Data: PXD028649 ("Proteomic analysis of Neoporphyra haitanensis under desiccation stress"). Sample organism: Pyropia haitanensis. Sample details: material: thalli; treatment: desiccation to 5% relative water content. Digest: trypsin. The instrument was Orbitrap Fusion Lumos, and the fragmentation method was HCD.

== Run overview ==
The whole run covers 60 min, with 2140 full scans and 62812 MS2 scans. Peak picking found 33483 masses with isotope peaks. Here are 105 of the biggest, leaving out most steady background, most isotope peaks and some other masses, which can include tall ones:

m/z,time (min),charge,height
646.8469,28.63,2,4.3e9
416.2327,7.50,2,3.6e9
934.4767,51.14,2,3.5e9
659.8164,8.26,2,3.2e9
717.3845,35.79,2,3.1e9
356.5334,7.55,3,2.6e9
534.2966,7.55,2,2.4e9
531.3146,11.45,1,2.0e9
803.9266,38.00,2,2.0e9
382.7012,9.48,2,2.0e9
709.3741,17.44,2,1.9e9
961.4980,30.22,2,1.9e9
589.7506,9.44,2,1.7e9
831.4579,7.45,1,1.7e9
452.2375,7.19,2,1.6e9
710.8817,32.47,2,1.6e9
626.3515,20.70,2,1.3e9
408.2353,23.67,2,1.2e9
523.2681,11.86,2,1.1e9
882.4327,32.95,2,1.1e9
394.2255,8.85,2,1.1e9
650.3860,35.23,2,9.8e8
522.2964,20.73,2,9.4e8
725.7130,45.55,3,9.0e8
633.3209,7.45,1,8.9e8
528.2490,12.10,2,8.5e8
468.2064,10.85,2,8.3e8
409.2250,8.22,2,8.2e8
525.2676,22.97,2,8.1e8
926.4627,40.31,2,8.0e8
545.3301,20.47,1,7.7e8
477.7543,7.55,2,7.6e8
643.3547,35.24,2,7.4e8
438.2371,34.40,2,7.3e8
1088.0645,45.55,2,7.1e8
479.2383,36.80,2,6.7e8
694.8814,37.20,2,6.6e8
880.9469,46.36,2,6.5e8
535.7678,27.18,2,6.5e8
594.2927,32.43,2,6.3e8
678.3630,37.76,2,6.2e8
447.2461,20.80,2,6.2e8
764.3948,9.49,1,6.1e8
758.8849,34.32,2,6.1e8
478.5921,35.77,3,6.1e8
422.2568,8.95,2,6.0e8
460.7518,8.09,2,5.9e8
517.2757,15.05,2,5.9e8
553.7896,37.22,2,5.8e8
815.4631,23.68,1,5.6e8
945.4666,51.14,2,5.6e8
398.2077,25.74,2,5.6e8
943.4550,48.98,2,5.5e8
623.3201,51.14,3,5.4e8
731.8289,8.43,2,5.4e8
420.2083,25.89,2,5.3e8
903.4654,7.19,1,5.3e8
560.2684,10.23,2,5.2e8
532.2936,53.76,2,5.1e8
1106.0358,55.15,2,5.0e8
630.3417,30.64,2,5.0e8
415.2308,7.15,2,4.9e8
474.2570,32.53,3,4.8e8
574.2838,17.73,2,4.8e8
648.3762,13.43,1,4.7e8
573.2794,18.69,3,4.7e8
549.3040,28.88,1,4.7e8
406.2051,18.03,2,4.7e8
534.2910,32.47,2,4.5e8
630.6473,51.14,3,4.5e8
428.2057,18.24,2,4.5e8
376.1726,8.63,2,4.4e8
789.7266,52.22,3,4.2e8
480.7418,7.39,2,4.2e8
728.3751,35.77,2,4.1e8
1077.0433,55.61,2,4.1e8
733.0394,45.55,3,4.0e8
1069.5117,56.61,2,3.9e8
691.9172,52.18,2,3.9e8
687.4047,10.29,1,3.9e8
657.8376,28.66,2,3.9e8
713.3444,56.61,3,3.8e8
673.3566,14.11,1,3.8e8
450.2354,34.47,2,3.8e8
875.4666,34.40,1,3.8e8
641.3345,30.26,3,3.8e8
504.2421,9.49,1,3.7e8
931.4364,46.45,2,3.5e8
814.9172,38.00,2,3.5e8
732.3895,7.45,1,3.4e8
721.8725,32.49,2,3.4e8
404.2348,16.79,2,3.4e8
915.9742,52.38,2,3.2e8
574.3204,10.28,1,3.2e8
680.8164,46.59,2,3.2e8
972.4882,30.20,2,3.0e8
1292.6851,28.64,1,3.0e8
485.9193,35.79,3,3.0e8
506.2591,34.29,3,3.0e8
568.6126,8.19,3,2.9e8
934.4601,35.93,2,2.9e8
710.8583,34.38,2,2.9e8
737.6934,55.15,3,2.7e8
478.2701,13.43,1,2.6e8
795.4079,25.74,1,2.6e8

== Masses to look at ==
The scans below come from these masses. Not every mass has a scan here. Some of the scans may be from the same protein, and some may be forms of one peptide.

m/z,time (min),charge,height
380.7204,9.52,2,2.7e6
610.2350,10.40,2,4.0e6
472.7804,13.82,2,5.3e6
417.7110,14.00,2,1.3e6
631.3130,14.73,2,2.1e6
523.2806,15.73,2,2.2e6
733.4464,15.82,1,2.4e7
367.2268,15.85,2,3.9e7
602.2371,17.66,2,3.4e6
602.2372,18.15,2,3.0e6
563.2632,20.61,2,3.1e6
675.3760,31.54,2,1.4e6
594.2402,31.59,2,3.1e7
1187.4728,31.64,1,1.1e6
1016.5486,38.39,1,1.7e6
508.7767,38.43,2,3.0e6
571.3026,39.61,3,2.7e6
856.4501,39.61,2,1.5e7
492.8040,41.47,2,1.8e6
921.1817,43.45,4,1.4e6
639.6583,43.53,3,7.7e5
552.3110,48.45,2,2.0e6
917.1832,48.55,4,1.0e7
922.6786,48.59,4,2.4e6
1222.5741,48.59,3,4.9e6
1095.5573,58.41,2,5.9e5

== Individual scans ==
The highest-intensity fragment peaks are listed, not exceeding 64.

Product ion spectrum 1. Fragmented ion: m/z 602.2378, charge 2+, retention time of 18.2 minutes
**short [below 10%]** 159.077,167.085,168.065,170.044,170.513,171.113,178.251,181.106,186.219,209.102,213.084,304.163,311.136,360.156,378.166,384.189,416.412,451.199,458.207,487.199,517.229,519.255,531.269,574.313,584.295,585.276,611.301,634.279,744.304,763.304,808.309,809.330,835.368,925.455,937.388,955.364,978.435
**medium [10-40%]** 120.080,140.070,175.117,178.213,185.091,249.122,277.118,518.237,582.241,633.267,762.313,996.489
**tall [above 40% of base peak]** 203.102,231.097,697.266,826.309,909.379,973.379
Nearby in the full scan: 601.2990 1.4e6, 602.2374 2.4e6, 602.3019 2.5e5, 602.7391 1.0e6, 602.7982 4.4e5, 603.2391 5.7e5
Labelled peaks:
F immonium: 120.080
y1: 175.117
a2: 203.102
b2-H2O: 213.084
b2: 231.097
internal EF-CO: 249.122
internal EF: 277.118
y2: 304.163
b3-H2O: 360.156
b3: 378.166
y3: 451.199
y7++: 487.199
y4-CH4SO: 518.237
y4: 582.241
y5-CH4SO: 633.267
y5: 697.266
y6-CH4SO: 762.313
y6-H2O: 808.309
y6: 826.309
y7-CH4SO: 909.379
y7-H2O: 955.364
y7: 973.379
Top candidate: TEFEDMM[Oxidation]ER, 95%

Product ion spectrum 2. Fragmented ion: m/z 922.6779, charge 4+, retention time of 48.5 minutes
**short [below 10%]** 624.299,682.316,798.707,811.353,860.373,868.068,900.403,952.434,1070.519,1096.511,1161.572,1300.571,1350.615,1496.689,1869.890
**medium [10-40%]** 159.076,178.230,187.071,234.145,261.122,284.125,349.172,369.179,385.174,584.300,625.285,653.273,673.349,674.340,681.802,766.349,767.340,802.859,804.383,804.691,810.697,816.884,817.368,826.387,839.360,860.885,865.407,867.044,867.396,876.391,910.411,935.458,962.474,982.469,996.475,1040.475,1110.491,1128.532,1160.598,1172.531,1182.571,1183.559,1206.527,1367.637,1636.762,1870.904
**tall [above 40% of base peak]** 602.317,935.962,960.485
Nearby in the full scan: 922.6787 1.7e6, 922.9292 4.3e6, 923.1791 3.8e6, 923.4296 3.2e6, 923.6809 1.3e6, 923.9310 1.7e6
Labelled peaks:
a2: 159.076
b2: 187.071
b3: 284.125
internal PGET: 385.174
y6-H2O: 584.300
y6: 602.317
internal PGETMH: 653.273
y7: 673.349
y8: 804.383
b16++: 860.373
y18++: 935.458
y18++ isotope: 935.962
b9: 952.434
y10: 960.485
y21++: 1070.519
b20++: 1096.511
y12: 1160.598
y15: 1496.689
y18: 1869.890
y18 isotope: 1870.904
Top candidate: DAPGETMHIVMNHDGNVPYLEGQSIGVMAP[Oxidation]GVDAK and a sodium ion in place of a proton (+21.982 Da), position not fixed by the fragments, 40%

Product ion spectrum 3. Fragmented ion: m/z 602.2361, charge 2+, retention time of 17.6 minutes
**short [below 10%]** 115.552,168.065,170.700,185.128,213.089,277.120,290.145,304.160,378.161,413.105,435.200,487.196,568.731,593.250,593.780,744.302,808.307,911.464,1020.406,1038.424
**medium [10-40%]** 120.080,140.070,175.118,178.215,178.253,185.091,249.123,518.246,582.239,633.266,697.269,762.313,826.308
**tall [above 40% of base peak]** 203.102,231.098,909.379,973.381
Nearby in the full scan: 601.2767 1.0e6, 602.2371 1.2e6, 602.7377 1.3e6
Same precursor as scan 1. A modification may sit on another residue here, which would move the fragments between the two sites. Recurring here: that scan's b3, y1, y2, y4, y5, y6, y7 and y7++.
Labelled peaks:
F immonium: 120.080
y1: 175.118
a2: 203.102
b2-H2O: 213.089
b2: 231.098
internal EF-CO: 249.123
internal EF: 277.120
y2: 304.160
b3: 378.161
y3: 435.200
y7++: 487.196
y4: 582.239
y5-CH4SO: 633.266
y5: 697.269
y6-CH4SO: 762.313
y6-H2O: 808.307
y6: 826.308
y7-CH4SO: 909.379
y7: 973.381
y8-CH4SO: 1038.424
Top candidate: TEFEDM[Oxidation]MER, 80%; TEFEDMM[Oxidation]ER, 15%
The fragments leave the site open.

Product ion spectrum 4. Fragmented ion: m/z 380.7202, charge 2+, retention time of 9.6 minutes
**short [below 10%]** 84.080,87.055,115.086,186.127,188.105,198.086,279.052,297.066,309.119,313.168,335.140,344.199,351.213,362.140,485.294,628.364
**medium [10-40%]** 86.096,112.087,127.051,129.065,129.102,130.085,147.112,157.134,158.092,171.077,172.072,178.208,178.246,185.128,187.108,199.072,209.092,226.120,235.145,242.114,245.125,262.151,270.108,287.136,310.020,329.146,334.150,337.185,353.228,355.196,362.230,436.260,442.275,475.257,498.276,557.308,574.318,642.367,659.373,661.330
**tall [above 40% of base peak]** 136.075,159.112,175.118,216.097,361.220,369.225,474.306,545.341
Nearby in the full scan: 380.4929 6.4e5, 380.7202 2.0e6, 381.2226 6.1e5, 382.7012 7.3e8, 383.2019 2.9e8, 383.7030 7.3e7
Labelled peaks:
L/I immonium: 86.096
N immonium: 87.055
R-NH3 immonium: 112.087
internal AL-CO: 157.134
y1-NH3: 158.092
internal VS-CO: 159.112
y1: 175.118
internal AL: 185.128
internal VS: 187.108
a2: 188.105
b2-H2O: 198.086
b2-NH3: 199.072
b2: 216.097
y2-NH3: 245.125
y2: 262.151
b3-NH3: 270.108
b3: 287.136
y3-NH3: 344.199
y3: 361.220
y4: 474.306
y5: 545.341
y6-NH3: 642.367
y6: 659.373
Top candidate: TNALVSR, 99%

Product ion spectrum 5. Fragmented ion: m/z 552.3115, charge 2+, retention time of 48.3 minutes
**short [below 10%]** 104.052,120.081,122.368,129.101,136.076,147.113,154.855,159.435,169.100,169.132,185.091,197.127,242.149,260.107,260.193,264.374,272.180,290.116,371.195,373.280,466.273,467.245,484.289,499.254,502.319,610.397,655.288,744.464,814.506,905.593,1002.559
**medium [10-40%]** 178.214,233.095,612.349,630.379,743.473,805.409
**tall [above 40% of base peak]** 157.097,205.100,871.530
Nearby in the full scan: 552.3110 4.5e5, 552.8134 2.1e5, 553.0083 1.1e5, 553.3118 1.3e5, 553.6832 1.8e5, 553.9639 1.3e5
Labelled peaks:
M immonium: 104.052
y1-H2O: 129.101
y1: 147.113
a2: 205.100
b2: 233.095
internal LQ: 242.149
internal MGA: 260.107
y2: 260.193
b3: 290.116
internal LQE: 371.195
y3: 373.280
y4: 502.319
y5: 630.379
y6: 743.473
y7: 814.506
y8: 871.530
y9: 1002.559
Top candidate: TMGALQELLK, 99%

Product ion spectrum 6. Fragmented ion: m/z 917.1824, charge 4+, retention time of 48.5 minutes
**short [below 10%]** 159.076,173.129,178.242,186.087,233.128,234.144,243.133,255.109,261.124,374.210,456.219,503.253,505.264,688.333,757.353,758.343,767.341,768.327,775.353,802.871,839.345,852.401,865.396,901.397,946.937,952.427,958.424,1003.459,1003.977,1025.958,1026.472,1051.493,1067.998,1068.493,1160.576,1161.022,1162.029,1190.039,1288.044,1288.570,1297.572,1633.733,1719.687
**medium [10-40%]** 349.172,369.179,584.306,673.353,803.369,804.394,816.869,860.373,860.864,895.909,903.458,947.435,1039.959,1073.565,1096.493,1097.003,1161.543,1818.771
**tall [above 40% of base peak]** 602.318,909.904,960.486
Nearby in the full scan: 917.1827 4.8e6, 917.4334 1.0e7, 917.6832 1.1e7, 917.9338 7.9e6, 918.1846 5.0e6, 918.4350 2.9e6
Labelled peaks:
a2: 159.076
internal GQ: 186.087
internal PY-CO: 233.128
internal LE: 243.133
internal PY: 261.124
internal PYL: 374.210
internal PYLE: 503.253
y6-H2O: 584.306
y6: 602.318
y7: 673.353
internal PYLEGQ: 688.333
y8: 804.394
b8: 839.345
b16++: 860.373
b17-NH3++: 901.397
y9: 903.458
b17++: 909.904
b9: 952.427
b18++: 958.424
y10: 960.486
b19++: 1039.959
b10: 1051.493
y11: 1073.565
b20++: 1096.493
b20++ isotope: 1097.003
b21++: 1161.022
b24-NH3++: 1288.570
b17: 1818.771
Top candidate: DAPGETMHIVMNHDGNVPYLEGQSIGVMAP[Oxidation]GVDAK, 90%

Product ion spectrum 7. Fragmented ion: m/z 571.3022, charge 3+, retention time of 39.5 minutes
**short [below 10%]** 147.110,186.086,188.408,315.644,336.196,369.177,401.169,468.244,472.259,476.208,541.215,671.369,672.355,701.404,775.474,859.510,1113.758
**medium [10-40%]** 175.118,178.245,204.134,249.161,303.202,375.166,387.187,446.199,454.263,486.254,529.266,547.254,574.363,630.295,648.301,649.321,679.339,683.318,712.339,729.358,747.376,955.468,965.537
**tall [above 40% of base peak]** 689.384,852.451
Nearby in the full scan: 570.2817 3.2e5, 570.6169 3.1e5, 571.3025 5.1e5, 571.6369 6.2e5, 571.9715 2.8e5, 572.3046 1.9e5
Labelled peaks:
y1: 147.110
y2: 204.134
y3: 303.202
y7-H2O++: 336.196
internal PYN: 375.166
internal N[Deamidated]GTL: 387.187
b4: 476.208
b5: 547.254
y6: 574.363
b6-H2O: 630.295
b6: 648.301
y7-H2O: 671.369
y7-NH3: 672.355
y7: 689.384
b7-H2O: 729.358
b7: 747.376
y8: 852.451
y9: 965.537
Top candidate: TPYNATVLYN[Deamidated]GTLVGK, 98%

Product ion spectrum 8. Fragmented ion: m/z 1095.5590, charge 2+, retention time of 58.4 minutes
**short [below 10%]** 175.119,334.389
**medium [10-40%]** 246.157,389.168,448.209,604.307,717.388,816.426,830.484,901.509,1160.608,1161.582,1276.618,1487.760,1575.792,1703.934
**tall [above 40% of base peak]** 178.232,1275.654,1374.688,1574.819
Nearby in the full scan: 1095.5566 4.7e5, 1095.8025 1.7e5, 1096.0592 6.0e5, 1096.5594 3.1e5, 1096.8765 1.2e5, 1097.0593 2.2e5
Labelled peaks:
y1: 175.119
y2: 246.157
b4: 389.168
y4: 448.209
y6: 604.307
y7: 717.388
b8: 816.426
y8: 830.484
y9: 901.509
y11: 1160.608
y12: 1275.654
y13: 1374.688
y14: 1487.760
y15: 1574.819
Top candidate: VSSDVQSLVDMQALLGVSDAR, 99%

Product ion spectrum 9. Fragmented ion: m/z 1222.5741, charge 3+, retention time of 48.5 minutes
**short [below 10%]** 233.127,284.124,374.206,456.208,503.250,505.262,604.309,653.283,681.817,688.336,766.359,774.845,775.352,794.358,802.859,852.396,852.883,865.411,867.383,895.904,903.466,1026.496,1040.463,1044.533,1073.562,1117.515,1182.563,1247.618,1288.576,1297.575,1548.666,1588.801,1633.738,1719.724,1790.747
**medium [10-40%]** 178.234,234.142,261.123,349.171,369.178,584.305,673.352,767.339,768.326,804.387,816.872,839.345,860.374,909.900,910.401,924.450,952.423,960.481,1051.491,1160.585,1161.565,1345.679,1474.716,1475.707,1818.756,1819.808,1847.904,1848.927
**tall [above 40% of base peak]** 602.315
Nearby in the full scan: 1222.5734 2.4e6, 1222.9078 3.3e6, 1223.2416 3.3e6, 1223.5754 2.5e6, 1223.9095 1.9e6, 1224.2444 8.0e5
Same neutral mass as scan 6, in a different charge state and at about the same time. Shared peaks include that scan's b17, b17++, y6, y7, y8, y9, y10 and y11.
Labelled peaks:
internal PY-CO: 233.127
internal PY: 261.123
b3: 284.124
internal PYL: 374.206
internal P[Oxidation]GVDA: 456.208
internal PYLE: 503.250
y6-H2O: 584.305
y6: 602.315
y7: 673.352
b14++: 774.845
b14++ isotope: 775.352
y8: 804.387
b8: 839.345
b16++: 860.374
y9: 903.466
b17++: 909.900
b17++ isotope: 910.401
y18++: 924.450
b9: 952.423
y10: 960.481
b10: 1051.491
y11: 1073.562
y12: 1160.585
b24-NH3++: 1288.576
y14: 1345.679
y15: 1474.716
y15 isotope: 1475.707
b14: 1548.666
b16: 1719.724
b17: 1818.756
y18: 1847.904
Top candidate: DAPGETMHIVMNHDGNVPYLEGQSIGVMAP[Oxidation]GVDAK, 90%

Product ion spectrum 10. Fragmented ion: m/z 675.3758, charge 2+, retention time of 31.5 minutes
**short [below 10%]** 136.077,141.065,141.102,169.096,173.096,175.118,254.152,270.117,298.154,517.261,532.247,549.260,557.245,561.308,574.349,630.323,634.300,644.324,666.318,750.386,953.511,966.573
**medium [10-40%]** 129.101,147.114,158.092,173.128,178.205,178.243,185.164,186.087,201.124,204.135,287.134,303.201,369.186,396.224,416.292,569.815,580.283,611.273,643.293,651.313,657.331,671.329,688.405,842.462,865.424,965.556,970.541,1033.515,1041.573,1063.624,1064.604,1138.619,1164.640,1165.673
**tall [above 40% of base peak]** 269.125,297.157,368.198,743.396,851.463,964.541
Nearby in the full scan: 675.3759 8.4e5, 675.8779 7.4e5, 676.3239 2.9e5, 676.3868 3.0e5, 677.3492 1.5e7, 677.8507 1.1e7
Against scan 7, this peptide measures about 362.15 Da lighter. Shared peaks include scan 7's y1, y2, y3 and y6.
Labelled peaks:
y1-H2O: 129.101
Y immonium: 136.077
y1: 147.114
a2: 158.092
b2: 186.087
y2: 204.135
b3-H2O: 269.125
b3: 287.134
y3: 303.201
b4-H2O: 368.198
y4: 416.292
y6: 574.349
y7: 688.405
y8: 851.463
y9: 964.541
y10: 1063.624
y11: 1164.640
Top candidate: NATVLYNGTLVGK, 99%

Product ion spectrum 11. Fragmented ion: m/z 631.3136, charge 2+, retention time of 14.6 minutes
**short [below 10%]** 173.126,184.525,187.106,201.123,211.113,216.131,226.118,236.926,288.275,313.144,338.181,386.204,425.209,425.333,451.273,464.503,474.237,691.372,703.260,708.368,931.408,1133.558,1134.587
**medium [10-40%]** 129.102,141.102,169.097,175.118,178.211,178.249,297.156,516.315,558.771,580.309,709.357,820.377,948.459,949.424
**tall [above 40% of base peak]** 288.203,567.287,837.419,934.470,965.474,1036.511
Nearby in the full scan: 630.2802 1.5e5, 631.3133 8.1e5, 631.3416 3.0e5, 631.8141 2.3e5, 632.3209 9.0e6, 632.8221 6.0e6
Labelled peaks:
internal AP-CO: 141.102
internal AP: 169.097
y1: 175.118
b3: 226.118
b4: 297.156
y2: 338.181
b5: 425.209
y3: 451.273
y7-H2O++: 474.237
y9-NH3++: 558.771
y9++: 567.287
y4: 580.309
y5: 709.357
y6-NH3: 820.377
y6: 837.419
y7-NH3: 948.459
y7: 965.474
y8: 1036.511
y9: 1133.558
Top candidate: GAPAQQEELYR, 99%

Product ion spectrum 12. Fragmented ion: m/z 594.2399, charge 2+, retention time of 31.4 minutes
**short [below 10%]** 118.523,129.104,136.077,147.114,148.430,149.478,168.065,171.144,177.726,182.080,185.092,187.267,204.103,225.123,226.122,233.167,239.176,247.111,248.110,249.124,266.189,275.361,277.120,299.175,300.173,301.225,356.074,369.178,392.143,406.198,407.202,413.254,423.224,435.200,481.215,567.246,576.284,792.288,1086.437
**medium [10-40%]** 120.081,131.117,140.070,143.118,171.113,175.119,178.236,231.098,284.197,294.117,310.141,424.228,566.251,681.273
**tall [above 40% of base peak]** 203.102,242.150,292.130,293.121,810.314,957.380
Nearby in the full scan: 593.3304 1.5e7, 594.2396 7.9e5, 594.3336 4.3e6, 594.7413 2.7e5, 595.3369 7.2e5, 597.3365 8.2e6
Relative to scan 1, the neutral mass is about 16.00 Da lighter. Shared peaks include that scan's b2 and y1. Moved by the same mass: scan 1's y3 to 435.200, y4 to 566.251, y5 to 681.273, y6 to 810.314, y7 to 957.380.
Labelled peaks:
F immonium: 120.081
y1: 175.119
a2: 203.102
b2: 231.098
y3: 435.200
y4: 566.251
y5: 681.273
y6: 810.314
y7: 957.380
y8: 1086.437
Top candidate: TEFEDMMER, 99%

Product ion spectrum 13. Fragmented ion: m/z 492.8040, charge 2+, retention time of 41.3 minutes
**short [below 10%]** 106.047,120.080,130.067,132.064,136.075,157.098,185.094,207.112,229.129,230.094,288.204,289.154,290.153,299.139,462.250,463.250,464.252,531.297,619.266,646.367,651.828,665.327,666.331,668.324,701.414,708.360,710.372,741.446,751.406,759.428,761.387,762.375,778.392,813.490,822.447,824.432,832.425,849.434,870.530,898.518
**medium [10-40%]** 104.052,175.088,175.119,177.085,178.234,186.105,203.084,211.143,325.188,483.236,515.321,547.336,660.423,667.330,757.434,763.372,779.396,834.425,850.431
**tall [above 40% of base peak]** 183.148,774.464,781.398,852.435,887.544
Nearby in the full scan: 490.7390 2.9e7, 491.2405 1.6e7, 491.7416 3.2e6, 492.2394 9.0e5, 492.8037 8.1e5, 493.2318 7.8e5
Labelled peaks:
F immonium: 120.080
a2: 183.148
b2: 211.143
b3: 325.188
y4: 547.336
y5: 660.423
b6: 741.446
y6-NH3: 757.434
y6: 774.464
y7-NH3: 870.530
y7: 887.544
Top candidate: PLNLFRPK, 98%

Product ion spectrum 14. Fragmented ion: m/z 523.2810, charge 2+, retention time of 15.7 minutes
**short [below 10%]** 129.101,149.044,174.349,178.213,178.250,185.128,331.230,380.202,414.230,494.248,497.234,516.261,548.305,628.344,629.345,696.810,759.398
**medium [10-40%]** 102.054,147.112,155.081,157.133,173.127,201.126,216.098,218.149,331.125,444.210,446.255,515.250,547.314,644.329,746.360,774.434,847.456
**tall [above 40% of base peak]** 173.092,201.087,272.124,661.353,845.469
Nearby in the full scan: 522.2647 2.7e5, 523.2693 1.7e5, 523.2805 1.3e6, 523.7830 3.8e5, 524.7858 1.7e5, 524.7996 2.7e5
Labelled peaks:
E immonium: 102.054
y1-H2O: 129.101
y1: 147.112
internal AI-CO: 157.133
a2: 173.092
internal AI: 185.128
b2: 201.087
y2-NH3: 201.126
internal NT: 216.098
y2: 218.149
b3: 272.124
internal NTD: 331.125
y3: 331.230
y8-H2O++: 414.230
internal INTD: 444.210
y4: 446.255
y5: 547.314
y6-NH3: 644.329
y6: 661.353
y7: 774.434
y8: 845.469
Top candidate: AEAINTDIAK, 99%

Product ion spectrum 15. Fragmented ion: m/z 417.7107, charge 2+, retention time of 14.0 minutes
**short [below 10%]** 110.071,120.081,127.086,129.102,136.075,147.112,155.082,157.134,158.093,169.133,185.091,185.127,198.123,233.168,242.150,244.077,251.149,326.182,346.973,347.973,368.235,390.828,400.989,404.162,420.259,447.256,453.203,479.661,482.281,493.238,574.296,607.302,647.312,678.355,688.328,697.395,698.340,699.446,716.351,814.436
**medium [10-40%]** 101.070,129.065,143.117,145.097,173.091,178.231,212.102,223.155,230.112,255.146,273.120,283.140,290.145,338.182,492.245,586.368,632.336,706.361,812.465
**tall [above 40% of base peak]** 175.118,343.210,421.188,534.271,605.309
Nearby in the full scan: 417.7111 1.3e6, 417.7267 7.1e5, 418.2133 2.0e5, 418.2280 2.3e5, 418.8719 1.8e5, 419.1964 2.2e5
Labelled peaks:
a2: 101.070
b2: 129.065
internal AT-CO: 145.097
internal AT-H2O: 155.082
internal AL-CO: 157.134
y1-NH3: 158.093
internal AT: 173.091
y1: 175.118
internal AL: 185.127
b3-H2O: 212.102
b3: 230.112
y2-NH3: 273.120
b4-H2O: 283.140
y2: 290.145
y3-NH3: 404.162
y3: 421.188
y4: 534.271
y5: 605.309
y6: 706.361
Top candidate: GATALMDR, 99%

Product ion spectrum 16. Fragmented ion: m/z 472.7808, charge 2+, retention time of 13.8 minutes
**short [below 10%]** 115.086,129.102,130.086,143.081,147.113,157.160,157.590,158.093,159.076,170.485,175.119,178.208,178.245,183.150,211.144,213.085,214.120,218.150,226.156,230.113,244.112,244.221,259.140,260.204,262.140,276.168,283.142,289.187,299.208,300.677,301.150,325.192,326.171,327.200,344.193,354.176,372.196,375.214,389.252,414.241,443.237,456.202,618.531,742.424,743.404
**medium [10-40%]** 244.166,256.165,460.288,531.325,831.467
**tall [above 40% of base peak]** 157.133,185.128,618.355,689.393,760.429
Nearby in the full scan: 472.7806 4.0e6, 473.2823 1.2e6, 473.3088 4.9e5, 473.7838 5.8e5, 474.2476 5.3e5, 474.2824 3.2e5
Labelled peaks:
internal AA-CO: 115.086
internal AA: 143.081
a2: 157.133
y1-NH3: 158.093
internal AS: 159.076
y1: 175.119
b2: 185.128
internal AAA: 214.120
internal AAS: 230.113
b3: 256.165
y2-NH3: 259.140
y2: 276.168
a4: 299.208
y6-H2O++: 300.677
internal AAAS: 301.150
b4: 327.200
y3: 389.252
y4: 460.288
y5: 531.325
y6: 618.355
y7: 689.393
y8-H2O: 742.424
y8-NH3: 743.404
y8: 760.429
y9: 831.467
Top candidate: LAAASAAITR, 99%

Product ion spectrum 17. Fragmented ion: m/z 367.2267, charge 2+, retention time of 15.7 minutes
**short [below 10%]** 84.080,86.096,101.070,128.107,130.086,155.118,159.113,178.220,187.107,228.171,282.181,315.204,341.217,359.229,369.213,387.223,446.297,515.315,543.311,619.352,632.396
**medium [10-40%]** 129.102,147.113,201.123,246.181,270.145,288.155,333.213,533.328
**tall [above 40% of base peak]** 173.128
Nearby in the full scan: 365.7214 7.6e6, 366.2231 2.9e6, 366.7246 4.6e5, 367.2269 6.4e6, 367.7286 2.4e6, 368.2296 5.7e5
Labelled peaks:
K-NH3 immonium: 84.080
L/I immonium: 86.096
y1-H2O: 129.102
y1-NH3: 130.086
y1: 147.113
internal VS-CO: 159.113
a2: 173.128
internal VS: 187.107
b2: 201.123
y2-H2O: 228.171
y2: 246.181
b3-H2O: 270.145
b3: 288.155
y3-H2O: 315.204
y3: 333.213
internal VSLS: 387.223
y4: 446.297
y5-H2O: 515.315
y5: 533.328
y6: 632.396
Top candidate: TVSLSVK, 99%

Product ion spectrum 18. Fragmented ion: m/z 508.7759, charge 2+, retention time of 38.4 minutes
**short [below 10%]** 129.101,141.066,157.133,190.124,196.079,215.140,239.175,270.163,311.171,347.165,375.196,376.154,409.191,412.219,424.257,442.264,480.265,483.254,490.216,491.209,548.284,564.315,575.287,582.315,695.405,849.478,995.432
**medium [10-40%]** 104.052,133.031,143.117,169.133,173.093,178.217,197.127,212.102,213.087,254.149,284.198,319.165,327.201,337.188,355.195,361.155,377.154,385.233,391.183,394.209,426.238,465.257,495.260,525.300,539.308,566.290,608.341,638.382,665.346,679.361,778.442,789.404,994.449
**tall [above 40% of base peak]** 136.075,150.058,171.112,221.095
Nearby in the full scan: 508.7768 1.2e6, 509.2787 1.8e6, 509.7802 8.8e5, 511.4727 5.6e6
Labelled peaks:
M immonium: 104.052
a2: 143.117
y1: 150.058
b2: 171.112
y2: 221.095
internal GPV: 254.149
b3: 284.198
internal GPVG: 311.171
internal TGPV: 355.195
y4-H2O: 361.155
b5-H2O: 424.257
b5: 442.264
b6: 539.308
y6: 575.287
b7: 638.382
b8: 695.405
b9-H2O: 778.442
b10-H2O: 849.478
Top candidate: VAITGPVGTAM, 99%

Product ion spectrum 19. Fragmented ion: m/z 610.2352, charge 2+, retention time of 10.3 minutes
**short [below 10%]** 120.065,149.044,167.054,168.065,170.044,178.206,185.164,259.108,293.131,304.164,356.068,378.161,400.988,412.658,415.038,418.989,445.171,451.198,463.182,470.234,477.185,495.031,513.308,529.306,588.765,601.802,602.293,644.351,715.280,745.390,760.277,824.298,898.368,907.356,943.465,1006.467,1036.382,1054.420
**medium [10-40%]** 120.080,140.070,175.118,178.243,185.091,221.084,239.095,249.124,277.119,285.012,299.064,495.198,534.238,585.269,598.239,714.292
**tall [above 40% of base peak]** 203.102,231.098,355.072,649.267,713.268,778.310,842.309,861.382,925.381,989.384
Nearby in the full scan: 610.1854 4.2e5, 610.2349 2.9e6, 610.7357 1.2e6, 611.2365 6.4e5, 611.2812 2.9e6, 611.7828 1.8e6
Against scan 1, this peptide measures about 15.99 Da heavier. The peaks in common include that scan's b2, b3, y1, y2 and y3. Shifted by that mass, divided by the ion's charge: scan 1's y4 to 598.239, y5 to 713.268, y6 to 842.309, y7 to 989.384, y7++ to 495.198.
Labelled peaks:
F immonium: 120.080
y1: 175.118
a2: 203.102
b2: 231.098
y2: 304.164
b3: 378.161
y6-H2O++: 412.658
y3: 451.198
y7++: 495.198
y4-CH4SO: 534.238
y4: 598.239
y5-CH4SO: 649.267
y5: 713.268
y6-CH4SO: 778.310
y6-H2O: 824.298
y6: 842.309
y7-CH4SO: 925.381
y7: 989.384
y8-CH4SO: 1054.420
Top candidate: TEFEDM[Oxidation]M[Oxidation]ER, 99%

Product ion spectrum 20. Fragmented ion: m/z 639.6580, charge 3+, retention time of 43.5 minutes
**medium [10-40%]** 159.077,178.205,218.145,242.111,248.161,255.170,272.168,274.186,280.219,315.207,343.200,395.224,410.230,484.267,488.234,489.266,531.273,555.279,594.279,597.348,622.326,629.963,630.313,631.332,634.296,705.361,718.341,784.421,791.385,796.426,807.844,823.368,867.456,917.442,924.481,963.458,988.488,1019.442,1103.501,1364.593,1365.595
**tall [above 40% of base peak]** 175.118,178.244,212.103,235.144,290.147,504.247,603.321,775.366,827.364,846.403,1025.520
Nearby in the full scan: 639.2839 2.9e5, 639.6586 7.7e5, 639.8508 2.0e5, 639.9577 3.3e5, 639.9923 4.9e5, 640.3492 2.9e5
Labelled peaks:
b2: 159.077
b3-H2O: 212.103
a4: 315.207
b4: 343.200
y5: 504.247
y6: 603.321
y7: 718.341
y8: 775.366
y9: 846.403
y10: 917.442
y11: 988.488
y12: 1103.501
Top candidate: ASALVSATIDAAAGDVGNDAK, 99%

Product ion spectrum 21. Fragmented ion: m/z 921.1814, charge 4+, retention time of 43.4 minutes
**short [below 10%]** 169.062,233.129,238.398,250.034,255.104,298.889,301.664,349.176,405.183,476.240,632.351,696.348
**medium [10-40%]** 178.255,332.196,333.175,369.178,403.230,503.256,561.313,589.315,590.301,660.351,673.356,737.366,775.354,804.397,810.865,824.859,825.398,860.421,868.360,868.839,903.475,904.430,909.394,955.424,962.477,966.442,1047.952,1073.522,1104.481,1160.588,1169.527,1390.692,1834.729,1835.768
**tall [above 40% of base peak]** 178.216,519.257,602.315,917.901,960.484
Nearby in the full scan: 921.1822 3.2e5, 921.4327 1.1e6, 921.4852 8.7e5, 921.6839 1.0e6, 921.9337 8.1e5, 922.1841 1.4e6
Labelled peaks:
b2-H2O: 169.062
y6++: 301.664
y3: 333.175
y6: 602.315
y7: 673.356
y8: 804.397
b16++: 868.360
y9: 903.475
b17-NH3++: 909.394
b17++: 917.901
y10: 960.484
b19++: 1047.952
b20++: 1104.481
y12: 1160.588
Top candidate: DAPGETMHIVM[Oxidation]NHDGNVPYLEGQSIGVMAP[Oxidation]GVDAK, 50%; DAPGETM[Oxidation]HIVMNHDGNVPYLEGQSIGVMAP[Oxidation]GVDAK, 40%
The fragments leave the site open.

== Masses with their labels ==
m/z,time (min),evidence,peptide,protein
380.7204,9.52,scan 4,TNALVSR,Uncharacterized protein (A0ACC3CDQ0)
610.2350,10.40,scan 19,TEFEDM[Oxidation]M[Oxidation]ER,Uncharacterized protein (A0ACC3CD10)
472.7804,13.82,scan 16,LAAASAAITR,Uncharacterized protein (A0ACC3CDQ0)
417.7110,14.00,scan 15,GATALMDR,Uncharacterized protein (A0ACC3CDQ0)
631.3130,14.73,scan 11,GAPAQQEELYR,Uncharacterized protein (A0ACC3CDQ0)
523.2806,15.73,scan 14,AEAINTDIAK,Uncharacterized protein (A0ACC3CDQ0)
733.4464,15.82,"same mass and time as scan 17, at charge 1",TVSLSVK,Uncharacterized protein (A0ACC3CD10)
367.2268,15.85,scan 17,TVSLSVK,Uncharacterized protein (A0ACC3CD10)
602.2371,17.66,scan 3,TEFEDM[Oxidation]MER (site uncertain),Uncharacterized protein (A0ACC3CD10)
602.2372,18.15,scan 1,TEFEDMM[Oxidation]ER,Uncharacterized protein (A0ACC3CD10)
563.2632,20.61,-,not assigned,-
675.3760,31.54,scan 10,NATVLYNGTLVGK,Uncharacterized protein (A0ACC3CD10)
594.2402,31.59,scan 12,TEFEDMMER,Uncharacterized protein (A0ACC3CD10)
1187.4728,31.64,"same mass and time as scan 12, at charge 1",TEFEDMMER,Uncharacterized protein (A0ACC3CD10)
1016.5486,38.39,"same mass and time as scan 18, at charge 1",VAITGPVGTAM,Uncharacterized protein (A0ACC3CD10)
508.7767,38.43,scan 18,VAITGPVGTAM,Uncharacterized protein (A0ACC3CD10)
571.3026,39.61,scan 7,TPYNATVLYN[Deamidated]GTLVGK,Uncharacterized protein (A0ACC3CD10)
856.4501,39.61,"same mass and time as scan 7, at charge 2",TPYNATVLYN[Deamidated]GTLVGK,Uncharacterized protein (A0ACC3CD10)
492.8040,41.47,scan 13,PLNLFRPK,Uncharacterized protein (A0ACC3CD10)
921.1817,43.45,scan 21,DAPGETMHIVM[Oxidation]NHDGNVPYLEGQSIGVMAP[Oxidation]GVDAK (site uncertain),Uncharacterized protein (A0ACC3CD10)
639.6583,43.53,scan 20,ASALVSATIDAAAGDVGNDAK,Uncharacterized protein (A0ACC3CDQ0)
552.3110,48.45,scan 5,TMGALQELLK,Uncharacterized protein (A0ACC3CDQ0)
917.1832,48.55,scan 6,DAPGETMHIVMNHDGNVPYLEGQSIGVMAP[Oxidation]GVDAK,Uncharacterized protein (A0ACC3CD10)
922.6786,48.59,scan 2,"DAPGETMHIVMNHDGNVPYLEGQSIGVMAP[Oxidation]GVDAK and a sodium ion in place of a proton (+21.982 Da), position not fixed by the fragments (only a guess)","Uncharacterized protein (A0ACC3CD10), if the peptide is right"
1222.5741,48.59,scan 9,DAPGETMHIVMNHDGNVPYLEGQSIGVMAP[Oxidation]GVDAK,Uncharacterized protein (A0ACC3CD10)
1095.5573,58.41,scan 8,VSSDVQSLVDMQALLGVSDAR,Uncharacterized protein (A0ACC3CDQ0)

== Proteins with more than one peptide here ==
- Scans 1, 3, 6, 7, 9, 10, 12, 13, 17, 18, 19 and 21: 7 peptides of Uncharacterized protein (I4F81_010213, A0ACC3CD10, Pyropia yezoensis). These scans cover residues 65-123, 147-153, 182-192 and 251-259 of its 352 residues. Scan 2 may belong here too.
- Scans 4, 5, 8, 11, 14, 15, 16 and 20: 8 peptides of Uncharacterized protein (I4F81_010888, A0ACC3CDQ0, Pyropia yezoensis). These scans cover residues 136-142, 419-457, 497-507, 520-550 and 612-621 of its 677 residues.